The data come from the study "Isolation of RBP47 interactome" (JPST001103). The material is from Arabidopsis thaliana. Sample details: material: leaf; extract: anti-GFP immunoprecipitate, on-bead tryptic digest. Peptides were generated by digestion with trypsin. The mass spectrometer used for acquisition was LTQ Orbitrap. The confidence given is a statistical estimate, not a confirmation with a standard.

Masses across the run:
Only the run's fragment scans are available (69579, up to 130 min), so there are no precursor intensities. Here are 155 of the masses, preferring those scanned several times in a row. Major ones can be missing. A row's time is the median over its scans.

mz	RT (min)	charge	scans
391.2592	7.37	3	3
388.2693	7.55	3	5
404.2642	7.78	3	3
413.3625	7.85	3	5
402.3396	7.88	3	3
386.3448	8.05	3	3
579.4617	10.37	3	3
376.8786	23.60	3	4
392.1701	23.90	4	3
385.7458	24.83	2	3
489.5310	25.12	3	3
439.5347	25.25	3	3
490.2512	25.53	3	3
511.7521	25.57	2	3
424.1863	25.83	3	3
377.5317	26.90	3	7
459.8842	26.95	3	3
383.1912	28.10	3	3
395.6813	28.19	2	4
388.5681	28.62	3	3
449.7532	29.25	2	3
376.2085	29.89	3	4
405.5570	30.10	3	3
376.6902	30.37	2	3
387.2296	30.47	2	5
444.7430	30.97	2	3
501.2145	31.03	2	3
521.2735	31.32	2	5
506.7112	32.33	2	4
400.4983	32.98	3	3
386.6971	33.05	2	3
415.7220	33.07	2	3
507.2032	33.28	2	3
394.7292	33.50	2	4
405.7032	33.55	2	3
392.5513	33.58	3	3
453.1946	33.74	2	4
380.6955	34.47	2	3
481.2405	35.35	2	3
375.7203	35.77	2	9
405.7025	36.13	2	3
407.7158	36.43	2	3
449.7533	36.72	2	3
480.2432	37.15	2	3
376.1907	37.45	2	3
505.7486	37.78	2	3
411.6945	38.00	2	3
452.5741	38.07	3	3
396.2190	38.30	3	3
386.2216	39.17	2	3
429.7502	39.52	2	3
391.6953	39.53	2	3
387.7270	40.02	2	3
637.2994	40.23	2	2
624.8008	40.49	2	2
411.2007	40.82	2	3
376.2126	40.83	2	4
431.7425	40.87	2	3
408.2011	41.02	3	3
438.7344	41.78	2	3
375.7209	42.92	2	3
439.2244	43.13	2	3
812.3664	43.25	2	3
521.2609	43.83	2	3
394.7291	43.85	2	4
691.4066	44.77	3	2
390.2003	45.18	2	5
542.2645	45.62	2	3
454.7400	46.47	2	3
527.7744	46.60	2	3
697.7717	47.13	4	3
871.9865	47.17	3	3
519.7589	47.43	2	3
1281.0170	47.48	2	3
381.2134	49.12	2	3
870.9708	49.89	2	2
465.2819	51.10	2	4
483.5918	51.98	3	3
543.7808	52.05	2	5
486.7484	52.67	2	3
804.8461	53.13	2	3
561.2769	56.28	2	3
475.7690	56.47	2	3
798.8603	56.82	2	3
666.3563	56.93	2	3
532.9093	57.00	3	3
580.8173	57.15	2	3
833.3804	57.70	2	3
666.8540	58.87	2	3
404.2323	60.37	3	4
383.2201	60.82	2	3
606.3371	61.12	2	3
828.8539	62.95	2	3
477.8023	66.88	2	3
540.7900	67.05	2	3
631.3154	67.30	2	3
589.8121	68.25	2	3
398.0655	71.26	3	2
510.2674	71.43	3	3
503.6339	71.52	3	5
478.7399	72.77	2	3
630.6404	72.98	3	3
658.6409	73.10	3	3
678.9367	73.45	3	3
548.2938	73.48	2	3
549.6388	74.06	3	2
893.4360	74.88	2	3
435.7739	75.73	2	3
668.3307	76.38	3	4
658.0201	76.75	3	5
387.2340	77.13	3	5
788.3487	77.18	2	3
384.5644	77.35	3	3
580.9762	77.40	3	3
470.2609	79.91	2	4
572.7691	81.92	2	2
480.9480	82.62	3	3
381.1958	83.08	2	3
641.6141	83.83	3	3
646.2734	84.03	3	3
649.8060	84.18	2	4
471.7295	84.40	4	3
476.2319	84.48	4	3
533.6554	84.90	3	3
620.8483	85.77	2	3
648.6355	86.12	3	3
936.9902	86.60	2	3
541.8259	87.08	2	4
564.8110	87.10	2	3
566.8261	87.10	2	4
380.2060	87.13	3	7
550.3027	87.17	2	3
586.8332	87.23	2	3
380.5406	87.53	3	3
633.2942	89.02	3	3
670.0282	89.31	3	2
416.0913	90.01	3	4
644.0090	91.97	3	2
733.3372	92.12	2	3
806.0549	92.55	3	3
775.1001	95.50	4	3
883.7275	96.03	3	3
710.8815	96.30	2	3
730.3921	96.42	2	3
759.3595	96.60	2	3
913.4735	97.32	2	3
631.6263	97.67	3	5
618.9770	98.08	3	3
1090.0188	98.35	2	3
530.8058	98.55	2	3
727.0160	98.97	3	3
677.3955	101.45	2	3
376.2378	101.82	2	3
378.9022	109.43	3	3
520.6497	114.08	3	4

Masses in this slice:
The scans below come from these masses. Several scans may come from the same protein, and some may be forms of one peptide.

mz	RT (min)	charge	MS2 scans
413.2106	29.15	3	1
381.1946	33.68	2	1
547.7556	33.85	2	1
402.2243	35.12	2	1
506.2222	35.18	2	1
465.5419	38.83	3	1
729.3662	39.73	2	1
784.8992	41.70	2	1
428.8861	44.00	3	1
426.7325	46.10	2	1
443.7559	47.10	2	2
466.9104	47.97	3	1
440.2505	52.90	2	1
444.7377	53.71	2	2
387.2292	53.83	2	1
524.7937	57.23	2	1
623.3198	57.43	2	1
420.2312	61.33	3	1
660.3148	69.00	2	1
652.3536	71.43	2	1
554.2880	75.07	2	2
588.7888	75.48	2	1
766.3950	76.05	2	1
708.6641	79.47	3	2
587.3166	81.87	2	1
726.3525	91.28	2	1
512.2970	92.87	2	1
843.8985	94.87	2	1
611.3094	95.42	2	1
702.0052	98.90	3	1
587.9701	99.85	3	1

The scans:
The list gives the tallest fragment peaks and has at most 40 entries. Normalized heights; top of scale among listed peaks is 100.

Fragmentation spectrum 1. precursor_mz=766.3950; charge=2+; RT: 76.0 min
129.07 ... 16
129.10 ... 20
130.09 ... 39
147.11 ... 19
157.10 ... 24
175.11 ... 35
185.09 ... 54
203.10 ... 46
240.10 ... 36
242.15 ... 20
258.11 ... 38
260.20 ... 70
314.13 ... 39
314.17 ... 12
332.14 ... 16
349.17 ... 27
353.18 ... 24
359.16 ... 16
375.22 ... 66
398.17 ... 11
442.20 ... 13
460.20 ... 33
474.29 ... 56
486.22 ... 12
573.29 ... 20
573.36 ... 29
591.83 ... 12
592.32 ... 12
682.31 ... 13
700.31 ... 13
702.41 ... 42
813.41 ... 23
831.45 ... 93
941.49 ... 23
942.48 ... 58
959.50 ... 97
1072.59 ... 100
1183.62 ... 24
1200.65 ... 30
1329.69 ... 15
Best candidate: TTEQLQEEVVDLK [very strong, 99%]
Source protein: Large ribosomal subunit protein uL29c (RPL29, Q9FJP3)
Annotation: 147.11 is y1; 260.20 is y2; 375.22 is y3; 474.29 is y4; 573.36 is y5; 702.41 is y6; 831.45 is y7; 959.50 is y8; 1072.59 is y9; 1200.65 is y10; 1329.69 is y11; 203.10 is b2; 332.14 is b3; 460.20 is b4; 573.29 is b5; 129.10 is y1-H2O; 130.09 is y1-NH3; 941.49 is y8-H2O; 942.48 is y8-NH3; 1183.62 is y10-NH3; 591.83 is y10-H2O²⁺; 185.09 is b2-H2O; 314.13 is b3-H2O; 442.20 is b4-H2O; 175.11 is a2; 240.10 is internal-EQ-H2O; 242.15 is internal-QL; 258.11 is internal-EQ; 314.17 is internal-VVD; 359.16 is internal-TEQ; 486.22 is internal-QEEV; 592.32 is y10-H2O²⁺ M+1

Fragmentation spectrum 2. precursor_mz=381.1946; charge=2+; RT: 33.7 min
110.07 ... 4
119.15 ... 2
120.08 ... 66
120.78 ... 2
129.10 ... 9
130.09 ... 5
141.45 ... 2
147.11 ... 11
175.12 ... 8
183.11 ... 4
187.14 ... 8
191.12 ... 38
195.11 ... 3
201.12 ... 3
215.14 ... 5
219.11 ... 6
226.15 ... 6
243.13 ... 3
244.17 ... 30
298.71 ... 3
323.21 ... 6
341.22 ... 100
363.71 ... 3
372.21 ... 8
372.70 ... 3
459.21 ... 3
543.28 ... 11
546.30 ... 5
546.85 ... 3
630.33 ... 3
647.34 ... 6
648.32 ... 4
Best candidate: AFSDPPK [strong, 90%]
Source protein: Sister chromatid cohesion protein PDS5 homolog A (PDS5A, B6EUB3)
Annotation: 147.11 is y1; 244.17 is y2; 341.22 is y3; 543.28 is y5; 219.11 is b2; 129.10 is y1-H2O; 130.09 is y1-NH3; 226.15 is y2-H2O; 323.21 is y3-H2O; 191.12 is a2; 195.11 is internal-PP; 120.08 is imm(F)

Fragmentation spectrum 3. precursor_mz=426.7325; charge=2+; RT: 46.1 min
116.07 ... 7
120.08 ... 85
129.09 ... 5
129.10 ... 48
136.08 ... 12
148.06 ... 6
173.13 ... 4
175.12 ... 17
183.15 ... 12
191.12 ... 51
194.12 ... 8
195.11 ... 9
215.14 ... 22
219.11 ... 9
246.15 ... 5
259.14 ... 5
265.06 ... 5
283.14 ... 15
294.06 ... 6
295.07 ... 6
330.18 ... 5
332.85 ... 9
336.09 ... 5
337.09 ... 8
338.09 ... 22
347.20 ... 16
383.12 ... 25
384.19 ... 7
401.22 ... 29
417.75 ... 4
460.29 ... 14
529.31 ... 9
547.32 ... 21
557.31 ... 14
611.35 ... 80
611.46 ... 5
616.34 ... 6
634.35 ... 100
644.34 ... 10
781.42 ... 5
Best candidate: AFSSLATR [very strong, 99%]
Source protein: E3 ubiquitin-protein ligase UPL2 (UPL2, Q8H0T4) (or a close relative)
Annotation: 175.12 is y1; 347.20 is y3; 460.29 is y4; 547.32 is y5; 634.35 is y6; 781.42 is y7; 219.11 is b2; 259.14 is y2-NH3; 330.18 is y3-NH3; 529.31 is y5-H2O; 616.34 is y6-H2O; 191.12 is a2; 120.08 is imm(F)

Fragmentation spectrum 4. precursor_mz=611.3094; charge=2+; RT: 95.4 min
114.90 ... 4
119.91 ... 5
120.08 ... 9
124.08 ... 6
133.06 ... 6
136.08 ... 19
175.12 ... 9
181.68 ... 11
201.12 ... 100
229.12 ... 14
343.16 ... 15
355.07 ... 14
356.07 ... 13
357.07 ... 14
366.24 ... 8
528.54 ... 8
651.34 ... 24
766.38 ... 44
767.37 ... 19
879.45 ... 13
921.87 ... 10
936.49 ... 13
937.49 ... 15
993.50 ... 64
Best candidate: DLGGLDDTIFR [very strong, 99%]
Source protein: E3 ubiquitin-protein ligase UPL2 (UPL2, Q8H0T4) (or a close relative)
Annotation: 175.12 is y1; 651.34 is y5; 766.38 is y6; 879.45 is y7; 936.49 is y8; 993.50 is y9; 229.12 is b2; 343.16 is b4; 201.12 is a2; 120.08 is imm(F); 937.49 is y8 M+1

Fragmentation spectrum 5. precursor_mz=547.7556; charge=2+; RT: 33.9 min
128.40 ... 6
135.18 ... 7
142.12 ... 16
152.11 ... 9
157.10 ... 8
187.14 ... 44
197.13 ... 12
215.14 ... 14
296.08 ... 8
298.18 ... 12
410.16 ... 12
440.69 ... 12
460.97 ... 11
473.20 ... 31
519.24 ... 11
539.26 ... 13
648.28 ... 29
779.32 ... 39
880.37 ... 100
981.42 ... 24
Best candidate: LTTMEENEK [very strong, 99%]
Source protein: Transducin/WD40 repeat-like superfamily protein (TWD40-1, F4J0P2)
Annotation: 519.24 is y4; 648.28 is y5; 779.32 is y6; 880.37 is y7; 440.69 is y7²⁺; 981.42 is y8; 215.14 is b2; 197.13 is b2-H2O; 298.18 is b3-H2O; 187.14 is a2

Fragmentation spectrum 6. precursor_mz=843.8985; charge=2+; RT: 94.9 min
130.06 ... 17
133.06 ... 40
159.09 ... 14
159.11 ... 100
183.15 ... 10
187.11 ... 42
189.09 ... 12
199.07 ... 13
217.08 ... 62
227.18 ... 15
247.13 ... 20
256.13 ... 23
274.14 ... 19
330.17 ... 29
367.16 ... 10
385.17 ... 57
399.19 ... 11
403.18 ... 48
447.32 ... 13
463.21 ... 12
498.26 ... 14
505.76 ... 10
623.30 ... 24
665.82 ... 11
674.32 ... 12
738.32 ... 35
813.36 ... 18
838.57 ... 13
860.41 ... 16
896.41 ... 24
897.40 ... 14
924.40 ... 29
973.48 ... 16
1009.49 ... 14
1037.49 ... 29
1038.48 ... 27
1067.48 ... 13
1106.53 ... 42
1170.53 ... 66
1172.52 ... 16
Best candidate: no peptide assigned

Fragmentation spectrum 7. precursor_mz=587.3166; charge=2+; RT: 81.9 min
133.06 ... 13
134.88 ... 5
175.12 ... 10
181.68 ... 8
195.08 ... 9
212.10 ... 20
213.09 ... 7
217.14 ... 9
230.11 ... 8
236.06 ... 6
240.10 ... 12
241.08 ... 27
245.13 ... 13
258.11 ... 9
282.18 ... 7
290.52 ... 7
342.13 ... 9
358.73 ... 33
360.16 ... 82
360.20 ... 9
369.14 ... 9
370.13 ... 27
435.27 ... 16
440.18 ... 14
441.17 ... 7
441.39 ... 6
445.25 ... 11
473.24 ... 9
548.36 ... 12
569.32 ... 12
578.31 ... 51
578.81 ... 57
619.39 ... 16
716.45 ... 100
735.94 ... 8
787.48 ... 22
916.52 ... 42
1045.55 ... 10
Best candidate: QEEAPALFLR [very strong, 99%]
Source protein: Protein ILITYHIA (ILA, F4I893)
Annotation: 175.12 is y1; 435.27 is y3; 548.36 is y4; 619.39 is y5; 716.45 is y6; 358.73 is y6²⁺; 787.48 is y7; 916.52 is y8; 258.11 is b2; 240.10 is b2-H2O; 241.08 is b2-NH3; 369.14 is b3-H2O; 370.13 is b3-NH3; 440.18 is b4-H2O; 230.11 is a2; 578.31 is precursor-H2O²⁺; 282.18 is internal-PAL; 578.81 is precursor-H2O²⁺ M+1

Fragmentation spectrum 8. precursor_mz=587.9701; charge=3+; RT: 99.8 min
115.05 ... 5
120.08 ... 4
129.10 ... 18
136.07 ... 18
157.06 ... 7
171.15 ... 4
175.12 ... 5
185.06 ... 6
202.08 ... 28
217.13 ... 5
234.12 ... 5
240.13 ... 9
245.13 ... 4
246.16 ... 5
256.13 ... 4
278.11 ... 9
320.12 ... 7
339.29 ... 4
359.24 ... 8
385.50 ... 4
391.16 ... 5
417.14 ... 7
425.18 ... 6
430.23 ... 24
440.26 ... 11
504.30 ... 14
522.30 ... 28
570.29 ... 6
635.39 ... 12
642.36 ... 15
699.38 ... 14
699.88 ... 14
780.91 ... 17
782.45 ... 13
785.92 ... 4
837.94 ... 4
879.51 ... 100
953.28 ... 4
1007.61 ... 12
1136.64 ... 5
Best candidate: SNYNFEKPFLYLAR [very strong, 99%]
Source protein: hypothetical protein (AT9943_LOCUS19623, A0A7G2FBV7) (or a close relative)
Annotation: 175.12 is y1; 246.16 is y2; 359.24 is y3; 522.30 is y4; 635.39 is y5; 782.45 is y6; 879.51 is y7; 440.26 is y7²⁺; 1007.61 is y8; 504.30 is y8²⁺; 1136.64 is y9; 642.36 is y10²⁺; 699.38 is y11²⁺; 780.91 is y12²⁺; 837.94 is y13²⁺; 202.08 is b2; 185.06 is b2-NH3; 217.13 is internal-PF-CO; 245.13 is internal-PF; 278.11 is internal-NY; 391.16 is internal-NFE; 425.18 is internal-YNF; 120.08 is imm(F); 136.07 is imm(Y); 699.88 is y11²⁺ M+1

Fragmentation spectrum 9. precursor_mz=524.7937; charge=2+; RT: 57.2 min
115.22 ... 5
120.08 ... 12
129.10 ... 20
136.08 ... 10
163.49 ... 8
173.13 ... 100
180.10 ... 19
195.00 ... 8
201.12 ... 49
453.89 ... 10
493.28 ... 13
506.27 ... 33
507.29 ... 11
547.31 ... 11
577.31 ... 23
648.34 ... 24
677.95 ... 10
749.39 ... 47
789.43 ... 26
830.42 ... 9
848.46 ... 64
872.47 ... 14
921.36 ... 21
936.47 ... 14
Best candidate: TVVTAAPSFR [very strong, 99%]
Source protein: Protein WVD2-like 3 (WDL3, Q84WL6)
Annotation: 506.27 is y4; 577.31 is y5; 648.34 is y6; 749.39 is y7; 848.46 is y8; 201.12 is b2; 173.13 is a2; 120.08 is imm(F)

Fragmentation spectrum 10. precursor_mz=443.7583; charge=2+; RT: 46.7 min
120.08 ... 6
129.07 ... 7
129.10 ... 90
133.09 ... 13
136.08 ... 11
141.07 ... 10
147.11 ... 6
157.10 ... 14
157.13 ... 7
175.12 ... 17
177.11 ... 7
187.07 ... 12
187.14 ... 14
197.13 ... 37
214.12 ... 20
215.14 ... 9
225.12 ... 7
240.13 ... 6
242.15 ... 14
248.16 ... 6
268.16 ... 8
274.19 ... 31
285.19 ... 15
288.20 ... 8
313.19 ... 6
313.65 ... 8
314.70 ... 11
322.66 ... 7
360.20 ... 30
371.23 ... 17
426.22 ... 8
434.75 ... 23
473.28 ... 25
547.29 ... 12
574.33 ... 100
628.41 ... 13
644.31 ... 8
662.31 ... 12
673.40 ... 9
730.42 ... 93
Best candidate: GVGVTIGQR [very strong, 99%]
Source protein: E3 ubiquitin-protein ligase UPL2 (UPL2, Q8H0T4) (or a close relative)
Annotation: 175.12 is y1; 360.20 is y3; 473.28 is y4; 574.33 is y5; 673.40 is y6; 730.42 is y7; 157.10 is b2; 214.12 is b3; 313.19 is b4; 129.10 is a2; 285.19 is a4; 434.75 is precursor-H2O²⁺; 187.14 is internal-TI-CO; 197.13 is internal-TI-H2O; 215.14 is internal-TI; 371.23 is internal-GVTI

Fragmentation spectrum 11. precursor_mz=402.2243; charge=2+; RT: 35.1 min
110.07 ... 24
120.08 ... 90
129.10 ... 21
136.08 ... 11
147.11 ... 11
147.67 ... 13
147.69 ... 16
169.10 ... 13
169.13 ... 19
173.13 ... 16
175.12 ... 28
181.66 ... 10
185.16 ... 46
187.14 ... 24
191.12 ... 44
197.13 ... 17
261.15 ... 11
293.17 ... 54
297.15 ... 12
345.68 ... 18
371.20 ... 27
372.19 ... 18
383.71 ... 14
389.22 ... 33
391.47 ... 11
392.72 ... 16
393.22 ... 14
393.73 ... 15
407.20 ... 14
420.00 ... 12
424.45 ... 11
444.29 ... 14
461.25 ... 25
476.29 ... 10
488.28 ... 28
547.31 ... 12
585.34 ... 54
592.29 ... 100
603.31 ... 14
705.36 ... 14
Best candidate: FAPVQGGK [very strong, 99%]
Source protein: Protein PLASTID MOVEMENT IMPAIRED 2 (PMI2, Q9C9N6)
Annotation: 147.11 is y1; 261.15 is y3; 389.22 is y4; 488.28 is y5; 585.34 is y6; 293.17 is y6²⁺; 129.10 is y1-H2O; 371.20 is y4-H2O; 372.19 is y4-NH3; 191.12 is a2; 393.22 is precursor-H2O²⁺; 120.08 is imm(F)

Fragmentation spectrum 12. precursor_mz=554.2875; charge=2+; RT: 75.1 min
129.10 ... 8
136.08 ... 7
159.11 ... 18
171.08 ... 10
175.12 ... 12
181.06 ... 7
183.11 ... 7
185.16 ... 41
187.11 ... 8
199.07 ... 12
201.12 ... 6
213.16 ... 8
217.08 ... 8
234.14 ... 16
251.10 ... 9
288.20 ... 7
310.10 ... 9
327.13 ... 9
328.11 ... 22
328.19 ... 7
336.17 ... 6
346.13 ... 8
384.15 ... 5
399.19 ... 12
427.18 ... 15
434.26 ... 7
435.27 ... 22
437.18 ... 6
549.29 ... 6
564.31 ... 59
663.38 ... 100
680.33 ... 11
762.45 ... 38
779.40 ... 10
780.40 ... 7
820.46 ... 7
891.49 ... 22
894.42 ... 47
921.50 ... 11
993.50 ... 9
Best candidate: ESEVVEFIR [very strong, 99%]
Source protein: Sister chromatid cohesion protein PDS5 homolog A (PDS5A, B6EUB3)
Annotation: 175.12 is y1; 288.20 is y2; 435.27 is y3; 564.31 is y4; 663.38 is y5; 762.45 is y6; 891.49 is y7; 217.08 is b2; 346.13 is b3; 199.07 is b2-H2O; 328.11 is b3-H2O; 427.18 is b4-H2O
Probably co-isolated: IVDVMDSLSK (2+, m/z 553.79): 213.16 is b2; 234.14 is y2; 328.19 is b3; 434.26 is y4; 549.29 is y5; 680.33 is y6; 779.40 is y7; 894.42 is y8; 993.50 is y9

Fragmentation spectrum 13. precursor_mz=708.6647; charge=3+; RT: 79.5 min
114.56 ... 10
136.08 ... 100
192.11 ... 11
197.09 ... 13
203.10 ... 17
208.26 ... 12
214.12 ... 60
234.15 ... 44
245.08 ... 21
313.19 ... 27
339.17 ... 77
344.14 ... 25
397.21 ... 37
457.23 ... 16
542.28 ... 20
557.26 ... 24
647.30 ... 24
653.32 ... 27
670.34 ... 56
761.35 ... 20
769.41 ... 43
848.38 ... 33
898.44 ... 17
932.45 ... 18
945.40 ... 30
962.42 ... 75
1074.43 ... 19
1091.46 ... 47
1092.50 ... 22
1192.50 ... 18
Best candidate: VNVDEIVYTENSNSYYSK [very strong, 99%]
Source protein: Srp40 C-terminal domain-containing protein (At5g57120, A0A178UMD7)
Annotation: 234.15 is y2; 397.21 is y3; 647.30 is y5; 761.35 is y6; 848.38 is y7; 962.42 is y8; 1091.46 is y9; 1192.50 is y10; 214.12 is b2; 313.19 is b3; 557.26 is b5; 670.34 is b6; 769.41 is b7; 945.40 is y8-NH3; 1074.43 is y9-NH3; 197.09 is b2-NH3; 653.32 is b6-NH3; 245.08 is internal-DE; 344.14 is internal-VDE; 457.23 is internal-VDEI; 136.08 is imm(Y)

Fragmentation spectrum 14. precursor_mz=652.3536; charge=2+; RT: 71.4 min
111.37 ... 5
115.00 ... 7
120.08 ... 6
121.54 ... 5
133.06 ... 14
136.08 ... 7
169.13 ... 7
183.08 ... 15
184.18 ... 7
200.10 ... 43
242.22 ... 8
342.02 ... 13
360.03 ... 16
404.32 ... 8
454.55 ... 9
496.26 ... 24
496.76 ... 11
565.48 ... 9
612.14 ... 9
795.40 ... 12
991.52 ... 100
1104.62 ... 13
Best candidate: not identified

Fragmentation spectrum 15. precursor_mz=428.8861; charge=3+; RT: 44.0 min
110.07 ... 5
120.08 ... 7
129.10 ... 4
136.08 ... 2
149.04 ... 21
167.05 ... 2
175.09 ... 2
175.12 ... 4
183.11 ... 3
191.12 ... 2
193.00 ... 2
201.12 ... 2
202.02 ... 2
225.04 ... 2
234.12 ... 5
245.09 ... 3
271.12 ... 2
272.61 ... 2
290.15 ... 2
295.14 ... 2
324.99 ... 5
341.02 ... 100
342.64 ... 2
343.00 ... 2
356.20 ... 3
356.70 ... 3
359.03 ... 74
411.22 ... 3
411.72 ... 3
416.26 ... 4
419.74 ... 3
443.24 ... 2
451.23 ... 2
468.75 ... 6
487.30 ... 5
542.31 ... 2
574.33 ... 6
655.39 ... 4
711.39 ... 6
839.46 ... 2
Best candidate: NFSPQHSAGLAR [very strong, 99%]
Source protein: E3 ubiquitin-protein ligase UPL2 (UPL2, Q8H0T4) (or a close relative)
Annotation: 175.12 is y1; 416.26 is y4; 487.30 is y5; 574.33 is y6; 711.39 is y7; 356.20 is y7²⁺; 839.46 is y8; 468.75 is y9²⁺; 411.22 is y8-H2O²⁺; 411.72 is y8-NH3²⁺; 245.09 is b2-NH3; 234.12 is a2; 110.07 is imm(H); 120.08 is imm(F)

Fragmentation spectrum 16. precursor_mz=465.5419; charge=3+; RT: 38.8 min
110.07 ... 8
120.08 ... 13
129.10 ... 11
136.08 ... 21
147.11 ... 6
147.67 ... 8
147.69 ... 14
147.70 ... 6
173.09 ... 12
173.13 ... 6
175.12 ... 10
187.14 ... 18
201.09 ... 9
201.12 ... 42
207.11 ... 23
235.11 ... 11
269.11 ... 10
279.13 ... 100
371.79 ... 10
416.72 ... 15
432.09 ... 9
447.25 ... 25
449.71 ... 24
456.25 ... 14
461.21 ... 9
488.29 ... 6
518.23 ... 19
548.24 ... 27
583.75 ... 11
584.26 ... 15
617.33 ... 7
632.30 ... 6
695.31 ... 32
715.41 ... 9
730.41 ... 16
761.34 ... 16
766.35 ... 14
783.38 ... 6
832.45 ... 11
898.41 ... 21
Best candidate: DLMHHEDDQVR [very strong, 99%]
Source protein: Protein ILITYHIA (ILA, F4I893)
Annotation: 175.12 is y1; 632.30 is y5; 761.34 is y6; 898.41 is y7; 449.71 is y7²⁺; 518.23 is y8²⁺; 583.75 is y9²⁺; 201.12 is a2; 110.07 is imm(H); 584.26 is y9²⁺ M+1

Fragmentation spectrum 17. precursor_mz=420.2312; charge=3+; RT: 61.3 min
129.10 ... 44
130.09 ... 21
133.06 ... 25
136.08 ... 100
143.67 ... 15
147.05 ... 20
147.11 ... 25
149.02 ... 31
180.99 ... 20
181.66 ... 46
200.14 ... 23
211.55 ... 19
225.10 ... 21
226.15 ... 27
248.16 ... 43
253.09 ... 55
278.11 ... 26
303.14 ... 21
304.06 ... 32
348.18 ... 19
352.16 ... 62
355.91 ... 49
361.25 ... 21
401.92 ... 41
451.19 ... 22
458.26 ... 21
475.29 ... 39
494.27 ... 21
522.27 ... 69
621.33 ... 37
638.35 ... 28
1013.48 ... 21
Best candidate: VDHLGVYNLTK [very strong, 99%]
Source protein: Protein HIGH CHLOROPHYLL FLUORESCENCE PHENOTYPE 173, chloroplastic (HCF173, Q8W4D6)
Annotation: 147.11 is y1; 248.16 is y2; 361.25 is y3; 475.29 is y4; 638.35 is y5; 352.16 is b3; 522.27 is b5; 621.33 is b6; 129.10 is y1-H2O; 130.09 is y1-NH3; 458.26 is y4-NH3; 494.27 is a5; 225.10 is internal-DH-CO; 253.09 is internal-DH; 278.11 is internal-YN; 136.08 is imm(Y)

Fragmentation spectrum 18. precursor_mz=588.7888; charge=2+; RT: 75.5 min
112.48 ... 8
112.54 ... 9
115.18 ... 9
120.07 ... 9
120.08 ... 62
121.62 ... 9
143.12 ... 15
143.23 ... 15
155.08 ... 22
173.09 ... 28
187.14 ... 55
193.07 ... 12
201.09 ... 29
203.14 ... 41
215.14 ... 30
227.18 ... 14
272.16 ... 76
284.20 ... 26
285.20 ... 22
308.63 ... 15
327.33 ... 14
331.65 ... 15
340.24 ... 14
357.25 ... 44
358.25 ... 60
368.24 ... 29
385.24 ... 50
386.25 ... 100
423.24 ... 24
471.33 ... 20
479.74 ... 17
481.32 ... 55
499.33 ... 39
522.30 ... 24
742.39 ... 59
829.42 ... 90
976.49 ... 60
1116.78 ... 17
Best candidate: AEFSGYVFTR [very strong, 99%]
Source protein: Protein HIGH CHLOROPHYLL FLUORESCENCE PHENOTYPE 173, chloroplastic (HCF173, Q8W4D6)
Annotation: 423.24 is y3; 522.30 is y4; 742.39 is y6; 829.42 is y7; 976.49 is y8; 201.09 is b2; 479.74 is y8-H2O²⁺; 173.09 is a2; 120.08 is imm(F)

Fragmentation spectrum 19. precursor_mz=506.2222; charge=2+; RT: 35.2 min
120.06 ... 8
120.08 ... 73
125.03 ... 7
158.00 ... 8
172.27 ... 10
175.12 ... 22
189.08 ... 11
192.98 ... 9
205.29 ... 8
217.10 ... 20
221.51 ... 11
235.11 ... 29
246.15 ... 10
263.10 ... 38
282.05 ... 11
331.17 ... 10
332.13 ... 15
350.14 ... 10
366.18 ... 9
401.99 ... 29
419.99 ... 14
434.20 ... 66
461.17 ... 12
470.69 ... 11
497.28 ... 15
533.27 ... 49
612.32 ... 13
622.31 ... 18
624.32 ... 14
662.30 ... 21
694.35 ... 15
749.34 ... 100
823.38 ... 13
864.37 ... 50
Best candidate: FDSEVSGDR [very strong, 99%]
Source protein: 26S proteasome regulatory subunit 6A homolog A (RPT5A, Q9SEI2) (or a close relative)
Annotation: 175.12 is y1; 434.20 is y4; 533.27 is y5; 749.34 is y7; 864.37 is y8; 263.10 is b2; 350.14 is b3; 332.13 is b3-H2O; 235.11 is a2; 120.08 is imm(F)

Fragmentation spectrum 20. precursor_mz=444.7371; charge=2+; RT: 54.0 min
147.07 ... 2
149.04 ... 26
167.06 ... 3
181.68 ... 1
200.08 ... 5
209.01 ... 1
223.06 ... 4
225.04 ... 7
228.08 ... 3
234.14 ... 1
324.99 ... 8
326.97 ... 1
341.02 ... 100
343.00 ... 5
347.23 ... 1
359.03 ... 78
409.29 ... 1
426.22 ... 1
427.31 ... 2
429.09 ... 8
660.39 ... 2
Best candidate: LSPEDLSK [strong, 90%]
Source protein: Transcription factor GTE1 (GTE1, Q84XV2)
Annotation: 234.14 is y2; 347.23 is y3

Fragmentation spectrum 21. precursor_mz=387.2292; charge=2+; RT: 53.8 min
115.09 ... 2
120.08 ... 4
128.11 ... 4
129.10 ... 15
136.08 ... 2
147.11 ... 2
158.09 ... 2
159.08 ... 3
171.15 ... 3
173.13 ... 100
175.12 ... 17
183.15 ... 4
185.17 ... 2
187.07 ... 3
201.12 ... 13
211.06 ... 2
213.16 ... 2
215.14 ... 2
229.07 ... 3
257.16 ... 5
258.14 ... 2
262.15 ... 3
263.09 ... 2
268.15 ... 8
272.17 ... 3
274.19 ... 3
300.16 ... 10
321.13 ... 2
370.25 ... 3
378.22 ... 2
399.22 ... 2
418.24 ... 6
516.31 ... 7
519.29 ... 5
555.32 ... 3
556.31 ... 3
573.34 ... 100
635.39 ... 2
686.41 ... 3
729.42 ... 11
Best candidate: SLGELVR [very strong, 98%]
Source protein: Protein ILITYHIA (ILA, F4I893)
Annotation: 175.12 is y1; 274.19 is y2; 516.31 is y4; 573.34 is y5; 686.41 is y6; 201.12 is b2; 258.14 is b3; 158.09 is y1-NH3; 257.16 is y2-NH3; 370.25 is y3-NH3; 555.32 is y5-H2O; 556.31 is y5-NH3; 173.13 is a2; 378.22 is precursor-H2O²⁺; 159.08 is internal-GE-CO; 185.17 is internal-LV-CO; 187.07 is internal-GE; 213.16 is internal-LV; 300.16 is internal-LGE; 399.22 is internal-GELV

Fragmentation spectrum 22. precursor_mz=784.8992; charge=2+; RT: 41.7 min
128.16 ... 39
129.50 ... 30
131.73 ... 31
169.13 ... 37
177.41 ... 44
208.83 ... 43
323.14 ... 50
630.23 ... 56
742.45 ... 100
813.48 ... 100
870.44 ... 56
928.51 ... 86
Best candidate: (-17.03)-QTQQTADAPEIQKK [weak, 60%]; none of these [weak, 40%]
Source protein: Sister chromatid cohesion protein PDS5 homolog A (PDS5A, B6EUB3), if the peptide is right
Annotation: 742.45 is y6; 813.48 is y7; 928.51 is y8; 323.14 is b3-H2O

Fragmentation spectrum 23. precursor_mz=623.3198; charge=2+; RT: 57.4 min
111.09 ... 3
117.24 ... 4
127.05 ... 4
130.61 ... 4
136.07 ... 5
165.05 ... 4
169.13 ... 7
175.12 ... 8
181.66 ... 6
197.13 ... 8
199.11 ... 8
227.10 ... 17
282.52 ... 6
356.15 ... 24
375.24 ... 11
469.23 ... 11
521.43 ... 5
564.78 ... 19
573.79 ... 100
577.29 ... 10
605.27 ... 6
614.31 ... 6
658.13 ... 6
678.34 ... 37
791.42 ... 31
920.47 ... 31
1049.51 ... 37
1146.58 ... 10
Best candidate: VPEELTSDSLR [very strong, 99%]
Source protein: Sucrose-phosphate synthase 4 (SPS4, F4JLK2)
Annotation: 175.12 is y1; 375.24 is y3; 577.29 is y5; 678.34 is y6; 791.42 is y7; 920.47 is y8; 1049.51 is y9; 573.79 is y10²⁺; 197.13 is b2; 564.78 is y10-H2O²⁺; 169.13 is a2; 614.31 is precursor-H2O²⁺; 199.11 is internal-PE-CO; 227.10 is internal-PE; 356.15 is internal-PEE; 469.23 is internal-PEEL

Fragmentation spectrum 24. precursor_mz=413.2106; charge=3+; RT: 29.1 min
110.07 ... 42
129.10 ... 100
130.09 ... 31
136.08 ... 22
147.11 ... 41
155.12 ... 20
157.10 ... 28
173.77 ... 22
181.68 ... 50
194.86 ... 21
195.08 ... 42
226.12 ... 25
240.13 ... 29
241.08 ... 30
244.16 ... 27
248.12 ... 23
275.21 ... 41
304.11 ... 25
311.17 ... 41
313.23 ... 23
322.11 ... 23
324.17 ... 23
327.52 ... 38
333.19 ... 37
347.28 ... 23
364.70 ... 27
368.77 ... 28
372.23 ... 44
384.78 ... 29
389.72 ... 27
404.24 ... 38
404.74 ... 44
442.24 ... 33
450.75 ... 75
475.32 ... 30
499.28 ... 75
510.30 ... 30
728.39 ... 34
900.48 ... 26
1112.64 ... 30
Best candidate: (-17.03)-QEPSSNHSLKK [very strong, 99%]
Source protein: Protein ILITYHIA (ILA, F4I893)
Annotation: 147.11 is y1; 275.21 is y2; 475.32 is y4; 900.48 is y8; 450.75 is y8²⁺; 499.28 is y9²⁺; 333.19 is y9³⁺; 241.08 is b2; 129.10 is y1-H2O; 130.09 is y1-NH3; 442.24 is y8-NH3²⁺; 110.07 is imm(H)

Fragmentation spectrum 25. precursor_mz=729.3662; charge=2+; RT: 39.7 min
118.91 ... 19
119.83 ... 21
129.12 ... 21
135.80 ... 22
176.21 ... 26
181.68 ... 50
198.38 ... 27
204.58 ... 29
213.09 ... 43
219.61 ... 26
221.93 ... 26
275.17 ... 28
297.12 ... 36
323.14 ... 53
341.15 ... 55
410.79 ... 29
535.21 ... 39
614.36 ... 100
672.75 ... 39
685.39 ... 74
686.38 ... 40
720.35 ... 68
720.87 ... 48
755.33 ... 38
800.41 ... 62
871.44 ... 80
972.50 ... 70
Best candidate: QTQQTADAPEIQK [very strong, 99%]
Source protein: Sister chromatid cohesion protein PDS5 homolog A (PDS5A, B6EUB3)
Annotation: 275.17 is y2; 614.36 is y5; 685.39 is y6; 800.41 is y7; 871.44 is y8; 972.50 is y9; 213.09 is b2-NH3; 341.15 is b3-NH3; 755.33 is b7-H2O; 720.35 is precursor-H2O²⁺

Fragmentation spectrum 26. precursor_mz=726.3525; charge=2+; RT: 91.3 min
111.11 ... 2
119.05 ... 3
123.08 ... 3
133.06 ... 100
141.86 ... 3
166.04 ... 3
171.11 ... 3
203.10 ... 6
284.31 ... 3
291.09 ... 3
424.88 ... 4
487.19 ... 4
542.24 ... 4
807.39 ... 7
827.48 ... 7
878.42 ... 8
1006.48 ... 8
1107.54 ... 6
Best candidate: GSSLTQAMLQEMR [strong, 90%]
Source protein: E3 ubiquitin-protein ligase UPL2 (UPL2, Q8H0T4)
Annotation: 807.39 is y6; 878.42 is y7; 1006.48 is y8; 1107.54 is y9

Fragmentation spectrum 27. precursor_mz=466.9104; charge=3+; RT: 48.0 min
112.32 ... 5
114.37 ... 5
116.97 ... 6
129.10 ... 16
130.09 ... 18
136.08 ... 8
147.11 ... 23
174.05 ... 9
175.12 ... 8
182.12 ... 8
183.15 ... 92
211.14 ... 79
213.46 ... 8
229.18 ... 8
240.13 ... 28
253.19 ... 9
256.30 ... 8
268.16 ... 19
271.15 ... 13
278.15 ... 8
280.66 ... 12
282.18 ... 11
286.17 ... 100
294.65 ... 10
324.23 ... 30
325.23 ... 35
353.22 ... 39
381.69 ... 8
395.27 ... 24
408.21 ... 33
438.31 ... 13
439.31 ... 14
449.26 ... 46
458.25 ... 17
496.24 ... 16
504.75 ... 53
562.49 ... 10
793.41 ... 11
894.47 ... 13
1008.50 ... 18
Best candidate: NRHPTSSLDIMK [very strong, 99%]
Source protein: Sucrose-phosphate synthase 4 (SPS4, F4JLK2)
Annotation: 147.11 is y1; 278.15 is y2; 793.41 is y7; 894.47 is y8; 271.15 is b2; 408.21 is b3; 1008.50 is b9; 504.75 is b9²⁺; 129.10 is y1-H2O; 130.09 is y1-NH3; 294.65 is b5-H2O²⁺; 381.69 is b7-H2O²⁺

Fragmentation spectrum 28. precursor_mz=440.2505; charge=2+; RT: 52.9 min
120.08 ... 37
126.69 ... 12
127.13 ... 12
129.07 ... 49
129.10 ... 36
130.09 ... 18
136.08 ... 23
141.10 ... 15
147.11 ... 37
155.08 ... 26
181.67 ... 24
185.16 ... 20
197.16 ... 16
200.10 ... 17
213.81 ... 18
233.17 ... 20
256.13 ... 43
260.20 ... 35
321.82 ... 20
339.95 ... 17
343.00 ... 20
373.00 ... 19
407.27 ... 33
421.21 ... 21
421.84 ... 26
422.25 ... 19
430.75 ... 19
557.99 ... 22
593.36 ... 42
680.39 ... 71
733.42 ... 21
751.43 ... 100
Best candidate: GAASSVFIK [very strong, 99%]
Source protein: 2-C-methyl-D-erythritol 2,4-cyclodiphosphate synthase, chloroplastic (ISPF, Q9CAK8)
Annotation: 147.11 is y1; 260.20 is y2; 407.27 is y3; 593.36 is y5; 680.39 is y6; 751.43 is y7; 129.07 is b2; 200.10 is b3; 129.10 is y1-H2O; 130.09 is y1-NH3; 733.42 is y7-H2O; 421.21 is internal-SSVF; 120.08 is imm(F)

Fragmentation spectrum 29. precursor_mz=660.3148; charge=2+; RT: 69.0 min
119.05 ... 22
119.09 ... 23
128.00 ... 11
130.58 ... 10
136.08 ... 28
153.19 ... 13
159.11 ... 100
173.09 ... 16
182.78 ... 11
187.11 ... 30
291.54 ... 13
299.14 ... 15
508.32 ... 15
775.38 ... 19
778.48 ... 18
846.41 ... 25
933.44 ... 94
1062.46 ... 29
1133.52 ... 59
Best candidate: SVAESADDLWAR [strong, 90%]
Source protein: Protein ILITYHIA (ILA, F4I893)
Annotation: 775.38 is y6; 846.41 is y7; 933.44 is y8; 1133.52 is y10; 187.11 is b2; 159.11 is a2

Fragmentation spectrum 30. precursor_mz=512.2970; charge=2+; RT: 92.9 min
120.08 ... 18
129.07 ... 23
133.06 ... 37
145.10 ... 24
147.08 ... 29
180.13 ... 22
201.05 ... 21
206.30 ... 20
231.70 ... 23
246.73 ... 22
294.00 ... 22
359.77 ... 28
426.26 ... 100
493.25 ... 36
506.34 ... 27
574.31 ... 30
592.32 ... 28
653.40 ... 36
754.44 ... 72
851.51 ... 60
Best candidate: ATPTFFVIK [strong, 90%]
Source protein: Protein PLASTID MOVEMENT IMPAIRED 2 (PMI2, Q9C9N6)
Annotation: 653.40 is y5; 754.44 is y6; 851.51 is y7; 426.26 is y7²⁺; 145.10 is a2; 592.32 is internal-PTFFV; 120.08 is imm(F)

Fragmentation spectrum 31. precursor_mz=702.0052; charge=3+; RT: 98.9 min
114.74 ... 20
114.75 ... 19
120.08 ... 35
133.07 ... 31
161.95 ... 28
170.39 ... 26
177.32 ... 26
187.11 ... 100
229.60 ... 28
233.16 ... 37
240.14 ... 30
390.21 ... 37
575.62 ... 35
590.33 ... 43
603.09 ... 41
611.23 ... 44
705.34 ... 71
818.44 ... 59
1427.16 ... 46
Best candidate: EHAPSIIFM(+15.99)DEIDSIGSAR [weak, 60%]; none of these [weak, 40%]
Source protein: hypothetical protein (AT9943_LOCUS19623, A0A7G2FBV7) (or a close relative), if the peptide is right
Annotation: 390.21 is y4; 590.33 is y6; 705.34 is y7; 818.44 is y8; 120.08 is imm(F)

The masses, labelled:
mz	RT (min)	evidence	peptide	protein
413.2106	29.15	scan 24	(-17.03)-QEPSSNHSLKK	ILA
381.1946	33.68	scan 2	AFSDPPK	PDS5A
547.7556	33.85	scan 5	LTTMEENEK	TWD40-1
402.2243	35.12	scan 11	FAPVQGGK	PMI2
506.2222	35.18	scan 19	FDSEVSGDR	RPT5A (or a close relative)
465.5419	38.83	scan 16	DLMHHEDDQVR	ILA
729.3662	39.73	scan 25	QTQQTADAPEIQK	PDS5A
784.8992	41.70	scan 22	(-17.03)-QTQQTADAPEIQKK (uncertain)	PDS5A, if the peptide is right
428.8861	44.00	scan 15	NFSPQHSAGLAR	UPL2 (or a close relative)
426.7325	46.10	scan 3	AFSSLATR	UPL2 (or a close relative)
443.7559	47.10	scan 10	GVGVTIGQR	UPL2 (or a close relative)
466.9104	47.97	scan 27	NRHPTSSLDIMK	SPS4
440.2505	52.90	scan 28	GAASSVFIK	ISPF
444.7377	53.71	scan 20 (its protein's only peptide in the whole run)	LSPEDLSK	GTE1 (rests on one peptide)
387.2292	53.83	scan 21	SLGELVR	ILA
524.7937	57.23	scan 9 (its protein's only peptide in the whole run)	TVVTAAPSFR	WDL3 (rests on one peptide)
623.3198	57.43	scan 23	VPEELTSDSLR	SPS4
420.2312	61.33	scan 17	VDHLGVYNLTK	HCF173
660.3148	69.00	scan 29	SVAESADDLWAR	ILA
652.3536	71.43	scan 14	unassigned	-
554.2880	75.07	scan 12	ESEVVEFIR	PDS5A
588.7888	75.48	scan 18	AEFSGYVFTR	HCF173
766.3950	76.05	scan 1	TTEQLQEEVVDLK	RPL29
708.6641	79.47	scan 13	VNVDEIVYTENSNSYYSK	Srp40 C-terminal domain-containing protein (A0A178UMD7)
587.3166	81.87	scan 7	QEEAPALFLR	ILA
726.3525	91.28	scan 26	GSSLTQAMLQEMR	UPL2
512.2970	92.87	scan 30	ATPTFFVIK	PMI2
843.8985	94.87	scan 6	unassigned	-
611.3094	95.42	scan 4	DLGGLDDTIFR	UPL2 (or a close relative)
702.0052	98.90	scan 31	EHAPSIIFM(+15.99)DEIDSIGSAR (uncertain)	hypothetical protein (A0A7G2FBV7) (or a close relative), if the peptide is right
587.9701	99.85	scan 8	SNYNFEKPFLYLAR	hypothetical protein (A0A7G2FBV7) (or a close relative)

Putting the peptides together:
- Scans 2, 12 and 25: 3 peptides of Sister chromatid cohesion protein PDS5 homolog A (PDS5A, B6EUB3). These scans cover residues 508-520, 532-538 and 764-772 of its 1605 residues. Scan 22 may belong here too.
- Scans 3, 4, 10, 15 and 26: 5 peptides of E3 ubiquitin-protein ligase UPL2 (UPL2, Q8H0T4). These scans cover residues 255-262, 438-448, 778-789, 2070-2082 and 2745-2753 of its 3658 residues. 4 of the peptides could also come from a close relative.
- Scans 7, 16, 21, 24 and 29: 5 peptides of Protein ILITYHIA (ILA, F4I893). These scans cover residues 902-912, 1174-1185, 1394-1403, 1976-1982 and 2466-2476 of its 2696 residues.
- Scans 11 and 30: 2 peptides of Protein PLASTID MOVEMENT IMPAIRED 2 (PMI2, Q9C9N6). These scans cover residues 559-566 and 576-584 of its 607 residues.
- Scans 17 and 18: 2 peptides of Protein HIGH CHLOROPHYLL FLUORESCENCE PHENOTYPE 173, chloroplastic (HCF173, Q8W4D6). These scans cover residues 248-258 and 326-335 of its 598 residues.
- Scans 23 and 27: 2 peptides of Sucrose-phosphate synthase 4 (SPS4, F4JLK2). These scans cover residues 697-719 of its 1050 residues.